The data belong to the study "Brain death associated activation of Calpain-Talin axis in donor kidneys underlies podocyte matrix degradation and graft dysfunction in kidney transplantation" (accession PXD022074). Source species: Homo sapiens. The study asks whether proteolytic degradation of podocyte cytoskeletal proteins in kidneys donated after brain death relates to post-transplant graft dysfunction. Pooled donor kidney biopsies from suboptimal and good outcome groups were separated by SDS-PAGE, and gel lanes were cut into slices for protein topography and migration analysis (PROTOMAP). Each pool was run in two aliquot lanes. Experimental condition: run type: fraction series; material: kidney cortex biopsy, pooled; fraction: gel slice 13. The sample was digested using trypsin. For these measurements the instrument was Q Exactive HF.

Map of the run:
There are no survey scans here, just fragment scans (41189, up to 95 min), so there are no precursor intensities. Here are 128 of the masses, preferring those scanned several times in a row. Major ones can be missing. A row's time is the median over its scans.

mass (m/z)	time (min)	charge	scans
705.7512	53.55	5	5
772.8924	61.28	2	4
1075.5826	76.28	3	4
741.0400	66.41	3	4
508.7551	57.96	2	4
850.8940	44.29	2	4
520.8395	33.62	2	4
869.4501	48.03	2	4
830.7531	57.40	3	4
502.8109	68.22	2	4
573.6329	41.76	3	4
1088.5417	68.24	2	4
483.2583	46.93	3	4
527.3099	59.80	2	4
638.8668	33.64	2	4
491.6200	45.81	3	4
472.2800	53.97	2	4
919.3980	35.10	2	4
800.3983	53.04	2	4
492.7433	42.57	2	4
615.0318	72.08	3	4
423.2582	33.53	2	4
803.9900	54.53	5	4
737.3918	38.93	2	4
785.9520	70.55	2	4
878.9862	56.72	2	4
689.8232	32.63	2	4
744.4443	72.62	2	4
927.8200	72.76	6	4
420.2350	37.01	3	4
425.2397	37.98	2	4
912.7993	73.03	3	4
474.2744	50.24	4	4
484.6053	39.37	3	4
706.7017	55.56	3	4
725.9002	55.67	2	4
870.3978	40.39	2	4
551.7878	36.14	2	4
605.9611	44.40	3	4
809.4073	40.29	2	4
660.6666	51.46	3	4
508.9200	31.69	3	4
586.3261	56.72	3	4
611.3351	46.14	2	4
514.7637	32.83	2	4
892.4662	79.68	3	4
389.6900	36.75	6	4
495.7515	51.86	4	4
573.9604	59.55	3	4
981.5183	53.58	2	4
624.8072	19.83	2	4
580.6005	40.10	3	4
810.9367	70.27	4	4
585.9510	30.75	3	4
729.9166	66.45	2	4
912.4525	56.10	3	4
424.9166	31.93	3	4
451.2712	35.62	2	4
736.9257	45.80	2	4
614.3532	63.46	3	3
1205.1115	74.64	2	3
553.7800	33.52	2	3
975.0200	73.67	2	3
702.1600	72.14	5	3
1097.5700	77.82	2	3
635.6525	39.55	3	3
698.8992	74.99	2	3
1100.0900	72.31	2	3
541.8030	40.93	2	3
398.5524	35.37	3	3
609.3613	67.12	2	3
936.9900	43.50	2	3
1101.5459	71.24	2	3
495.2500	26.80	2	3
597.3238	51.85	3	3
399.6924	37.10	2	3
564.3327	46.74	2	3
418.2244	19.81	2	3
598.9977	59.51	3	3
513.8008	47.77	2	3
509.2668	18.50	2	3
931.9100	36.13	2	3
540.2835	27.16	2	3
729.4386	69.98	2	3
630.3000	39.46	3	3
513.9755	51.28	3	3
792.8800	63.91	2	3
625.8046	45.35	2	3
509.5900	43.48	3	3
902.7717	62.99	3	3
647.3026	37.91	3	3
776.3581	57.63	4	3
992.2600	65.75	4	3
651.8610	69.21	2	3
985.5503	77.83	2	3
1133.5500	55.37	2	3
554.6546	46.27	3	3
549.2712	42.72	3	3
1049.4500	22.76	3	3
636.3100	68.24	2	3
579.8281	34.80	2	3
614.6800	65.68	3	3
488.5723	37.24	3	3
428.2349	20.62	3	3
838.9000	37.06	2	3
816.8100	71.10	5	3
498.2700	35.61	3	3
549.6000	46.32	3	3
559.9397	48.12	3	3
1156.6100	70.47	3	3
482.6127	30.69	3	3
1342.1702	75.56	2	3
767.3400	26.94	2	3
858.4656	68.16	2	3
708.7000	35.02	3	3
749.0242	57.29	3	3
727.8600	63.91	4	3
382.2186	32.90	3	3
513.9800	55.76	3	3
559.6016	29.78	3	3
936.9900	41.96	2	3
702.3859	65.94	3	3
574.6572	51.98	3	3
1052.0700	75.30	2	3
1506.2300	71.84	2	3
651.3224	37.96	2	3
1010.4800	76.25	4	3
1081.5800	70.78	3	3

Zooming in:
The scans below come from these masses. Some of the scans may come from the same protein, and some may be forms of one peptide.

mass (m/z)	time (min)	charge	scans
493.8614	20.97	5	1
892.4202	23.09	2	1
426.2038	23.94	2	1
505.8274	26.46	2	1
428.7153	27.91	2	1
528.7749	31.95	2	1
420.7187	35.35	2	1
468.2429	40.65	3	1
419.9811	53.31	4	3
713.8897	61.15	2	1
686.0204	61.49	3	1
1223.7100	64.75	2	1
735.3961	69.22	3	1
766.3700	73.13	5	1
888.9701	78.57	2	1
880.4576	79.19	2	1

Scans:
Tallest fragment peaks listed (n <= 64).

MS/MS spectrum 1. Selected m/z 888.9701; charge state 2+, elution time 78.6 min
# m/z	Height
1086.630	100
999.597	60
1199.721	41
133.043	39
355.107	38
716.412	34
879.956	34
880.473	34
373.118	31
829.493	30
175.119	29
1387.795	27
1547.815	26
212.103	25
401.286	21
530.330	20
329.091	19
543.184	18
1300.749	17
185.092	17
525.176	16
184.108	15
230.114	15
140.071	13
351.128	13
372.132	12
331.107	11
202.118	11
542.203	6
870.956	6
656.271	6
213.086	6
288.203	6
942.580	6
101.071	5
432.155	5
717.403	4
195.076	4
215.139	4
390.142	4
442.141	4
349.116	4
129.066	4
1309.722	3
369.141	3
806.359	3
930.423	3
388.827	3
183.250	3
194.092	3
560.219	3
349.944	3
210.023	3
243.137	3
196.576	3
Possible sequences:
1. QTC[Carbamidomethyl]STLSGLLWELIR: secure
Peak identities:
| m/z | ion |
|---|---|
| 101.071 | a1 |
| 133.043 | imm C(cam) |
| 175.119 | y1 |
| 202.118 | a2 |
| 212.103 | b2-H2O |
| 213.086 | b2-NH3 |
| 215.139 | internal TL |
| 230.114 | b2 |
| 288.203 | y2 |
| 331.107 | internal TC[Carbamidomethyl]S-H2O |
| 349.116 | internal TC[Carbamidomethyl]S |
| 372.132 | b3-H2O |
| 373.118 | b3-NH3 |
| 390.142 | b3 |
| 401.286 | y3 |
| 530.330 | y4 |
| 560.219 | b5-H2O |
| 716.412 | y5 |
| 829.493 | y6 |
| 879.956 | prec-H2O²⁺ |
| 942.580 | y7 |
| 999.597 | y8 |
| 1086.630 | y9 |
| 1199.721 | y10 |
| 1387.795 | y12 |
| 1547.815 | y13 |

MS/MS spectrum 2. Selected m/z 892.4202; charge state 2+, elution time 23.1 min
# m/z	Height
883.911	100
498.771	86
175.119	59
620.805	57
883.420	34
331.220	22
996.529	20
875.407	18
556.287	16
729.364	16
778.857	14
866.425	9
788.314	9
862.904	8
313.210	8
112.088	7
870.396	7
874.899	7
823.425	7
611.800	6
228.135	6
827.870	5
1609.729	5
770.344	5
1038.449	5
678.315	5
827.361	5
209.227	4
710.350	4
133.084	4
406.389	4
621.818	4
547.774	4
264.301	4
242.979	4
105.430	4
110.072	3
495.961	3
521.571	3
Possible sequences:
1. LNSNDEDIHTANERR: secure
Peak identities:
| m/z | ion |
|---|---|
| 110.072 | imm H |
| 112.088 | imm R-NH3 |
| 175.119 | y1 |
| 228.135 | b2 |
| 313.210 | y2-H2O |
| 331.220 | y2 |
| 498.771 | y8²⁺ |
| 547.774 | y9-NH3²⁺ |
| 556.287 | y9²⁺ |
| 611.800 | y10-H2O²⁺ |
| 620.805 | y10²⁺ |
| 678.315 | y11²⁺ |
| 729.364 | y6-NH3 |
| 770.344 | y13-NH3²⁺ |
| 778.857 | y13²⁺ |
| 788.314 | b7 |
| 827.361 | y14-NH3²⁺ |
| 827.870 | y14-NH3²⁺ iso1 |
| 866.425 | y7-NH3 |
| 883.420 | prec-H2O²⁺ |
| 883.911 | prec-NH3²⁺ |
| 996.529 | y8 |
| 1038.449 | b9 |
| 1609.729 | b14 |

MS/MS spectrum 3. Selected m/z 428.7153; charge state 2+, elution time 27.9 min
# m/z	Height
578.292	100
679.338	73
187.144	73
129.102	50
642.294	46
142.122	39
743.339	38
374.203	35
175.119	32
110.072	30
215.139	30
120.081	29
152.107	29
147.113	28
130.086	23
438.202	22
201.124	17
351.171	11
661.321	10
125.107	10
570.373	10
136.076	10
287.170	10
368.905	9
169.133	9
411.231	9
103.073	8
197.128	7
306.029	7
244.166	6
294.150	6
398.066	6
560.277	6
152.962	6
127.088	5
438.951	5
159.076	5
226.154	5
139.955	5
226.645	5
Possible sequences:
1. LTGFSGM[Oxidation]K: secure
Peak identities:
| m/z | ion |
|---|---|
| 120.081 | imm F |
| 129.102 | y1-H2O |
| 130.086 | y1-NH3 |
| 147.113 | y1 |
| 187.144 | a2 |
| 197.128 | b2-H2O |
| 215.139 | b2 |
| 244.166 | a3 |
| 287.170 | y3-CH4SO |
| 294.150 | y2 |
| 351.171 | y3 |
| 374.203 | y4-CH4SO |
| 438.202 | y4 |
| 578.292 | y6-CH4SO |
| 642.294 | y6 |
| 679.338 | y7-CH4SO |
| 743.339 | y7 |

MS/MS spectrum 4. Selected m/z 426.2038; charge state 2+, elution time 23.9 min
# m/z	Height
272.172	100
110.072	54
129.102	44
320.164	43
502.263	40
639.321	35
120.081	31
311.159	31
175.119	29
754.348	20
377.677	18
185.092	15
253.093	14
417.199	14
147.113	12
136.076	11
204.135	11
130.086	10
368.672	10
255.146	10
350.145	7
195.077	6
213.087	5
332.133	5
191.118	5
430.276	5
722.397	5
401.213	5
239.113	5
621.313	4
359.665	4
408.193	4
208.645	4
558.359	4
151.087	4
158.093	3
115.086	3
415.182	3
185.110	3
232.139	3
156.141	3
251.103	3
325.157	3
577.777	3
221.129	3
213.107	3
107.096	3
Possible sequences:
1. PDHTEPR: secure
Peak identities:
| m/z | ion |
|---|---|
| 110.072 | imm H |
| 158.093 | y1-NH3 |
| 175.119 | y1 |
| 185.092 | a2 |
| 195.077 | b2-H2O |
| 213.087 | b2 |
| 239.113 | internal HT |
| 253.093 | internal DH |
| 255.146 | y2-NH3 |
| 272.172 | y2 |
| 311.159 | y5-H2O²⁺ |
| 320.164 | y5²⁺ |
| 332.133 | b3-H2O |
| 350.145 | b3 |
| 368.672 | y6-H2O²⁺ |
| 377.677 | y6²⁺ |
| 401.213 | y3 |
| 417.199 | prec-H2O²⁺ |
| 502.263 | y4 |
| 621.313 | y5-H2O |
| 639.321 | y5 |
| 754.348 | y6 |

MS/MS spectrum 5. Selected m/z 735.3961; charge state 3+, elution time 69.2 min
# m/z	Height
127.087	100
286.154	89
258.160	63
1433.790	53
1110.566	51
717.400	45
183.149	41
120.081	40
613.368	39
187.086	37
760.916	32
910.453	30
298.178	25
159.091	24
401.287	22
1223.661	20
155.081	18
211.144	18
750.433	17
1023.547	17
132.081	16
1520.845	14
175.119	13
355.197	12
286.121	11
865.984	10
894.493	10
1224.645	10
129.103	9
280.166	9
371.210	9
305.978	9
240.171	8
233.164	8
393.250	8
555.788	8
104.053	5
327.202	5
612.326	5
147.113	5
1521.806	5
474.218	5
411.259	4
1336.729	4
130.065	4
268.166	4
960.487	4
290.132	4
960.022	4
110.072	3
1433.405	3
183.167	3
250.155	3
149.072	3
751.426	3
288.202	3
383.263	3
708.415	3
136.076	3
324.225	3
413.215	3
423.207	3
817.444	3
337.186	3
Possible sequences:
1. VWMGPISPLLSLC[Carbamidomethyl]HPDIIR: secure
Peak identities:
| m/z | ion |
|---|---|
| 104.053 | imm M |
| 110.072 | imm H |
| 127.087 | internal GP-CO |
| 155.081 | internal GP |
| 159.091 | imm W |
| 175.119 | y1 |
| 183.149 | internal PI-CO |
| 211.144 | internal PI |
| 258.160 | a2 |
| 268.166 | internal GPI |
| 286.121 | internal MGP |
| 286.154 | b2 |
| 288.202 | y2 |
| 298.178 | y5-H2O²⁺ |
| 324.225 | internal PLL |
| 355.197 | internal GPIS |
| 401.287 | y3 |
| 411.259 | internal ISPL |
| 474.218 | b4 |
| 555.788 | y9²⁺ |
| 612.326 | y10²⁺ |
| 613.368 | y5 |
| 717.400 | y12²⁺ |
| 750.433 | y6 |
| 760.916 | y13²⁺ |
| 817.444 | y14²⁺ |
| 865.984 | y15²⁺ |
| 894.493 | y16²⁺ |
| 910.453 | y7 |
| 960.022 | y17²⁺ |
| 1023.547 | y8 |
| 1110.566 | y9 |
| 1223.661 | y10 |
| 1336.729 | y11 |
| 1433.790 | y12 |
| 1520.845 | y13 |

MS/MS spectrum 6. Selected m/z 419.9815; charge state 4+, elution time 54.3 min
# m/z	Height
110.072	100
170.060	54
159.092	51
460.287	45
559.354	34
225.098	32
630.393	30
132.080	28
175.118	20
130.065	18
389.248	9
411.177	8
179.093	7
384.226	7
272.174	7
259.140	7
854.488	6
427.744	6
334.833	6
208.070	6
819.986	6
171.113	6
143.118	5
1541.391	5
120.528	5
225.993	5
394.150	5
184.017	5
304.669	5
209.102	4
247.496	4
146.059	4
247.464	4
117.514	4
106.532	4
Possible sequences:
1. WSHWILSHAVALTR: secure
Peak identities:
| m/z | ion |
|---|---|
| 110.072 | imm H |
| 143.118 | internal AV-CO |
| 159.092 | imm W |
| 171.113 | internal AV |
| 175.118 | y1 |
| 209.102 | internal HA |
| 225.098 | internal SH |
| 259.140 | y2-NH3 |
| 384.226 | y7²⁺ |
| 389.248 | y3 |
| 411.177 | b3 |
| 427.744 | y8²⁺ |
| 460.287 | y4 |
| 559.354 | y5 |
| 630.393 | y6 |
| 854.488 | y8 |

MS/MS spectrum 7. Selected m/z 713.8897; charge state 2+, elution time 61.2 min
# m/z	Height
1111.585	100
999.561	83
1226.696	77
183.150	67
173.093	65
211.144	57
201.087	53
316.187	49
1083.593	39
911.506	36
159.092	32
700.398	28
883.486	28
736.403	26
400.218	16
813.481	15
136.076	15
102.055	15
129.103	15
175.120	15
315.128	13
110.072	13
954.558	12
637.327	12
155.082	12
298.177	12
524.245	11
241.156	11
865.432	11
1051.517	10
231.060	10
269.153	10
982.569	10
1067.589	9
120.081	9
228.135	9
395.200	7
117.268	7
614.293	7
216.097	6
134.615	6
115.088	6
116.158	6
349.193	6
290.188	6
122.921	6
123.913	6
Possible sequences:
1. AEGGLWLRVEPLS: secure
Peak identities:
| m/z | ion |
|---|---|
| 102.055 | imm E |
| 159.092 | imm W |
| 173.093 | a2 |
| 183.150 | internal PL-CO |
| 201.087 | b2 |
| 211.144 | internal PL |
| 228.135 | internal GGL |
| 298.177 | y3-H2O |
| 315.128 | b4 |
| 316.187 | y3 |
| 614.293 | b6 |
| 700.398 | y6 |
| 813.481 | y7 |
| 883.486 | b8 |
| 999.561 | y8 |
| 1083.593 | a10 |
| 1111.585 | b10 |
| 1226.696 | y11 |

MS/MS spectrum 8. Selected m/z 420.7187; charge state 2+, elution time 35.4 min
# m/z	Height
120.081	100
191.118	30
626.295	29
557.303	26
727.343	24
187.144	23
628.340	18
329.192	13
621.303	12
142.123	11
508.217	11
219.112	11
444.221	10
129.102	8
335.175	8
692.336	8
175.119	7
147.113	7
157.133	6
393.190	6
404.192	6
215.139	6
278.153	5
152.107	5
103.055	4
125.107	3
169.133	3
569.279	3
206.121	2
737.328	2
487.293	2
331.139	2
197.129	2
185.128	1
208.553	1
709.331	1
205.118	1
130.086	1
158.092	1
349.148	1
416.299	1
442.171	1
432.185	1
Relative to scan 3, the neutral mass is about 15.99 Da lighter. Shared peaks include that scan's b2 and y1. Moved by the same mass: scan 3's y2 to 278.153, y3 to 335.175, y6 to 626.295, y7 to 727.343.
Possible sequences:
1. LTGFSGMK: secure
Peak identities:
| m/z | ion |
|---|---|
| 120.081 | imm F |
| 129.102 | y1-H2O |
| 130.086 | y1-NH3 |
| 147.113 | y1 |
| 187.144 | a2 |
| 197.129 | b2-H2O |
| 215.139 | b2 |
| 278.153 | y2 |
| 335.175 | y3 |
| 349.148 | internal GFSG |
| 404.192 | y4-H2O |
| 569.279 | y5 |
| 626.295 | y6 |
| 709.331 | y7-H2O |
| 727.343 | y7 |

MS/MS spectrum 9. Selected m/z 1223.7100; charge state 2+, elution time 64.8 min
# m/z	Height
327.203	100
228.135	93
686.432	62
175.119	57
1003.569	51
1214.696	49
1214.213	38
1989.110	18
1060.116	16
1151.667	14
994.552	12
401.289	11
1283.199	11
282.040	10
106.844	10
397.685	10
Possible sequences:
1. INVLPLGSGAIAGNPLGVDRELLR at M+2: uncertain
2. INVLPLGSGAIAGN[Deamidated]PLGVDRELLR at M+1: outside chance
Deamidation and a 13C precursor both add about 1 Da.
Peak identities (top candidate):
| m/z | ion |
|---|---|
| 175.119 | y1 |
| 228.135 | b2 |
| 327.203 | b3 |
| 401.289 | y3 |
| 686.432 | y5 |
| 994.552 | y20-NH3²⁺ |

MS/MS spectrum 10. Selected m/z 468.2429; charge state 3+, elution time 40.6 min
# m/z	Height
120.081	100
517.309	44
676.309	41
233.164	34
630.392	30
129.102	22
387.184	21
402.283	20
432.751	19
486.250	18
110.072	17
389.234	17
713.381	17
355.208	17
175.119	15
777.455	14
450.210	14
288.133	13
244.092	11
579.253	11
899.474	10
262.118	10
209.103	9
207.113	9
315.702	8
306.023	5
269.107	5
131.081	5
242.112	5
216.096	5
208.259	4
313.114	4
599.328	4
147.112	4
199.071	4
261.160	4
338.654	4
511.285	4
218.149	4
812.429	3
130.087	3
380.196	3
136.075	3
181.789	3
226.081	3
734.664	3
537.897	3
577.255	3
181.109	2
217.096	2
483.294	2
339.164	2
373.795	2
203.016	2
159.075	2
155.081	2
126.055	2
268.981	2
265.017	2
Possible sequences:
1. IFNESVNIMHAK: secure
Peak identities:
| m/z | ion |
|---|---|
| 110.072 | imm H |
| 120.081 | imm F |
| 129.102 | y1-H2O |
| 130.087 | y1-NH3 |
| 147.112 | y1 |
| 218.149 | y2 |
| 233.164 | a2 |
| 261.160 | b2 |
| 355.208 | y3 |
| 486.250 | y4 |
| 599.328 | y5 |
| 713.381 | y6 |
| 899.474 | y8 |

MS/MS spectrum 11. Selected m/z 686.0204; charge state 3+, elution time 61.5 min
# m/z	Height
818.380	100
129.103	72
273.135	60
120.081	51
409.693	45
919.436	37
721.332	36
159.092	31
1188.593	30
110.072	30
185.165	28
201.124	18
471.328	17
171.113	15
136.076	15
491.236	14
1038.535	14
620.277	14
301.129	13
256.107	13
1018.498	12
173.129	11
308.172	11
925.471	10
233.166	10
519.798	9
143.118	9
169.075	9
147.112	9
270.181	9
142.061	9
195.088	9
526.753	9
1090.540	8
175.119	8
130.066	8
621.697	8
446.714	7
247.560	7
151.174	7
Possible sequences:
1. NWFLGHLGLVTPTEQGMR: secure
Peak identities:
| m/z | ion |
|---|---|
| 110.072 | imm H |
| 120.081 | imm F |
| 143.118 | internal LG-CO |
| 159.092 | imm W |
| 171.113 | internal LG |
| 173.129 | internal VT-CO |
| 175.119 | y1 |
| 195.088 | internal GH |
| 201.124 | internal VT |
| 270.181 | internal GLV |
| 273.135 | a2 |
| 301.129 | b2 |
| 308.172 | internal LGH |
| 409.693 | y7²⁺ |
| 491.236 | y4 |
| 620.277 | y5 |
| 721.332 | y6 |
| 818.380 | y7 |
| 919.436 | y8 |
| 925.471 | b8 |
| 1018.498 | y9 |
| 1038.535 | b9 |
| 1188.593 | y11 |

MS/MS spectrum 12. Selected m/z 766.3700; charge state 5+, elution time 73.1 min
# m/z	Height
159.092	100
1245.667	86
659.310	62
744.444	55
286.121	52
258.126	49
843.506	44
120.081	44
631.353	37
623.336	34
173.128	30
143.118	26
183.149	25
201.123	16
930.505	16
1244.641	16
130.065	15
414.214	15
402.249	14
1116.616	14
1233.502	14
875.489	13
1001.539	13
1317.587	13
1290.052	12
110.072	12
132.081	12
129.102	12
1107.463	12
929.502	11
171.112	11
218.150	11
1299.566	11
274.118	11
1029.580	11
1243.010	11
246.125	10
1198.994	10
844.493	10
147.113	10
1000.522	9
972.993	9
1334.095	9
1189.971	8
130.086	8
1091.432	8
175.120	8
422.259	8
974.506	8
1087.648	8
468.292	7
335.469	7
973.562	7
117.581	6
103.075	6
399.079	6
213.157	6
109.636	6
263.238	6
Possible sequences:
1. LSDEDIRAEADTFMFEGHDTTASGLSWVLYHLAK at M+2: probable
Peak identities:
| m/z | ion |
|---|---|
| 110.072 | imm H |
| 120.081 | imm F |
| 129.102 | y1-H2O |
| 130.086 | y1-NH3 |
| 147.113 | y1 |
| 159.092 | imm W |
| 173.128 | a2 |
| 201.123 | b2 |
| 218.150 | y2 |
| 414.214 | internal LYH |
| 422.259 | y7²⁺ |
| 468.292 | y4 |
| 631.353 | y5 |
| 744.444 | y6 |
| 843.506 | y7 |
| 1029.580 | y8 |
| 1116.616 | y9 |
| 1290.052 | b24-H2O²⁺ |
| 1299.566 | b12-NH3 |

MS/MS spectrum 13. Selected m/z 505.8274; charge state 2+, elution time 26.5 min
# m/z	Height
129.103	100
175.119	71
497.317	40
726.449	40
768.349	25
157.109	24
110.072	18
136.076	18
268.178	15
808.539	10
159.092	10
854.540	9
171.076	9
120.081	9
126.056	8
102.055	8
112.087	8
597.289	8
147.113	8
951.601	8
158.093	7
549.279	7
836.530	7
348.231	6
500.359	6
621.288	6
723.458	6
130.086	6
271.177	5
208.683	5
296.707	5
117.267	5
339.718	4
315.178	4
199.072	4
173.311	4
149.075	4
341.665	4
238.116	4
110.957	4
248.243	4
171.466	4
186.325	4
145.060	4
Possible sequences:
1. RKPELVLR: secure
Peak identities:
| m/z | ion |
|---|---|
| 102.055 | imm E |
| 112.087 | imm R-NH3 |
| 157.109 | y1-H2O |
| 158.093 | y1-NH3 |
| 175.119 | y1 |
| 268.178 | b2-NH3 |
| 271.177 | y2-NH3 |
| 497.317 | prec-NH3²⁺ |
| 500.359 | y4 |
| 723.458 | b6 |
| 726.449 | y6 |
| 808.539 | a7 |
| 836.530 | b7 |
| 854.540 | y7 |

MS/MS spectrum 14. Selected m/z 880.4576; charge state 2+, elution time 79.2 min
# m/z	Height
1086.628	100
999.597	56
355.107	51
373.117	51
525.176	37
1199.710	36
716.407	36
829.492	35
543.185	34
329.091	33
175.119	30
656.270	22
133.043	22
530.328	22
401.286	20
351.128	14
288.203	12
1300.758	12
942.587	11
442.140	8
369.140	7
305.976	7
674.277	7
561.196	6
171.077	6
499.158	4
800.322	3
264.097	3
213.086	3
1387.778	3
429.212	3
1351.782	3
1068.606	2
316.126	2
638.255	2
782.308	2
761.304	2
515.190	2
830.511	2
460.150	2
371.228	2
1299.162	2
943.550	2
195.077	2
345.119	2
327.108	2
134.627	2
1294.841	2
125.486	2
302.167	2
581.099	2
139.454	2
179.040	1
Relative to scan 1, the neutral mass is about 17.03 Da lighter. The peaks in common include that scan's y3, y4, y5, y6, y8, y9, y10 and y12. Moved by the same mass: that scan's b2 to 213.086, b3 to 373.117.
Possible sequences:
1. [Gln->pyro-Glu]-QTC[Carbamidomethyl]STLSGLLWELIR: secure
Peak identities:
| m/z | ion |
|---|---|
| 133.043 | imm C(cam) |
| 175.119 | y1 |
| 195.077 | b2-H2O |
| 213.086 | b2 |
| 288.203 | y2 |
| 316.126 | internal WE |
| 345.119 | a3 |
| 355.107 | b3-H2O |
| 371.228 | internal LSGL |
| 373.117 | b3 |
| 401.286 | y3 |
| 429.212 | internal LWE |
| 442.140 | b4-H2O |
| 460.150 | b4 |
| 530.328 | y4 |
| 543.185 | b5-H2O |
| 561.196 | b5 |
| 656.270 | b6-H2O |
| 674.277 | b6 |
| 716.407 | y5 |
| 761.304 | b7 |
| 800.322 | b8-H2O |
| 829.492 | y6 |
| 999.597 | y8 |
| 1086.628 | y9 |
| 1199.710 | y10 |
| 1300.758 | y11 |
| 1387.778 | y12 |

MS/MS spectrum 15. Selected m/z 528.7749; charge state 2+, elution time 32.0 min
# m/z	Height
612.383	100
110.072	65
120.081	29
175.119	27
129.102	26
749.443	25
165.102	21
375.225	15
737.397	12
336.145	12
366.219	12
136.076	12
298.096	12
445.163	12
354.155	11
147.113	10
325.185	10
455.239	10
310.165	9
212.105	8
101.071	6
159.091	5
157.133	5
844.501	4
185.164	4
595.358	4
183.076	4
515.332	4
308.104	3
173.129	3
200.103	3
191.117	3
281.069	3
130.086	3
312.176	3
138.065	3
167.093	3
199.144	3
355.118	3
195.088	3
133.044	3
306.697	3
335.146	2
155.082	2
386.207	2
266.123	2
Possible sequences:
1. FC[Carbamidomethyl]HPNIIR: secure
Peak identities:
| m/z | ion |
|---|---|
| 110.072 | imm H |
| 120.081 | imm F |
| 133.044 | imm C(cam) |
| 175.119 | y1 |
| 212.105 | internal PN |
| 298.096 | internal C[Carbamidomethyl]H |
| 306.697 | y5²⁺ |
| 308.104 | b2 |
| 325.185 | internal PNI |
| 375.225 | y6²⁺ |
| 445.163 | b3 |
| 455.239 | y7²⁺ |
| 515.332 | y4 |
| 595.358 | y5-NH3 |
| 612.383 | y5 |
| 749.443 | y6 |

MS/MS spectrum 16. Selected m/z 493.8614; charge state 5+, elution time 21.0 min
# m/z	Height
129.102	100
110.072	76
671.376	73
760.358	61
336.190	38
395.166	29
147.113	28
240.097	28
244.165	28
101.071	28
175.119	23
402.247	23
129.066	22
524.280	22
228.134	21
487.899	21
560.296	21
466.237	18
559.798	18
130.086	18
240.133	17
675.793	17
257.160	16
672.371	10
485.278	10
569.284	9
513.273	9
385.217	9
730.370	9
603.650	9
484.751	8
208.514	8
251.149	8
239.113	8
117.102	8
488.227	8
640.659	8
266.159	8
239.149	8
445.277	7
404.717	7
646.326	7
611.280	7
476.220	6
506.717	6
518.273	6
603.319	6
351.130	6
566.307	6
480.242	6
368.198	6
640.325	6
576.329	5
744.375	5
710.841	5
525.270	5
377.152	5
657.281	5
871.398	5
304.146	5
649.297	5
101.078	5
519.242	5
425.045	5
Possible sequences:
1. KQQQQQQQGHKAPAAHPEGQLK: probable
Peak identities:
| m/z | ion |
|---|---|
| 101.071 | imm Q |
| 110.072 | imm H |
| 129.102 | y1-H2O |
| 130.086 | y1-NH3 |
| 147.113 | y1 |
| 239.149 | b2-H2O |
| 240.133 | b2-NH3 |
| 257.160 | b2 |
| 336.190 | y6²⁺ |
| 368.198 | b3-NH3 |
| 385.217 | b3 |
| 404.717 | y7²⁺ |
| 445.277 | y4 |
| 485.278 | a4 |
| 513.273 | b4 |
| 524.280 | y10²⁺ |
| 559.798 | y11²⁺ |
| 560.296 | y11²⁺ iso1 |
| 566.307 | y16³⁺ |
| 671.376 | y6 |

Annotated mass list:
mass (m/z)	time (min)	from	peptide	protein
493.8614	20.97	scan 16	KQQQQQQQGHKAPAAHPEGQLK	NUCB1
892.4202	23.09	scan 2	LNSNDEDIHTANERR	ASL
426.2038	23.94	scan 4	PDHTEPR	CYP4F2 (or a close relative)
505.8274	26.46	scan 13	RKPELVLR	CYP4F2 (or a close relative)
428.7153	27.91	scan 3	LTGFSGM[Oxidation]K	SEPHS2
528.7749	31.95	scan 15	FC[Carbamidomethyl]HPNIIR	a variant or close relative of CYP4F2
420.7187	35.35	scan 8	LTGFSGMK	SEPHS2
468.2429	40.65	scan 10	IFNESVNIMHAK	CYP4F2 (or a close relative)
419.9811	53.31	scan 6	WSHWILSHAVALTR	ASL
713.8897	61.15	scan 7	AEGGLWLRVEPLS	CYP4F2 (or a close relative)
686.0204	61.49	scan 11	NWFLGHLGLVTPTEQGMR	a variant or close relative of CYP4F2
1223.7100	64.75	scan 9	INVLPLGSGAIAGNPLGVDRELLR at M+2 (only a guess)	ASL, if the peptide is right
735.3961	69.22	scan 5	VWMGPISPLLSLC[Carbamidomethyl]HPDIIR	CYP4F2
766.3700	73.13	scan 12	LSDEDIRAEADTFMFEGHDTTASGLSWVLYHLAK at M+2	CYP4F2 (or a close relative)
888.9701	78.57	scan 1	QTC[Carbamidomethyl]STLSGLLWELIR	ASL
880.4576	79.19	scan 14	[Gln->pyro-Glu]-QTC[Carbamidomethyl]STLSGLLWELIR	ASL

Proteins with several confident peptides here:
- Scans 1, 2, 6 and 14: 3 peptides of Argininosuccinate lyase (ASL, P04424). These scans cover residues 81-95, 127-141 and 169-182 of its 464 residues. Scan 9 may belong here too.
- Scans 4, 5, 7, 10, 11, 12, 13 and 15: 8 peptides of Cytochrome P450 4F2 (CYP4F2, P78329) or of its close relatives.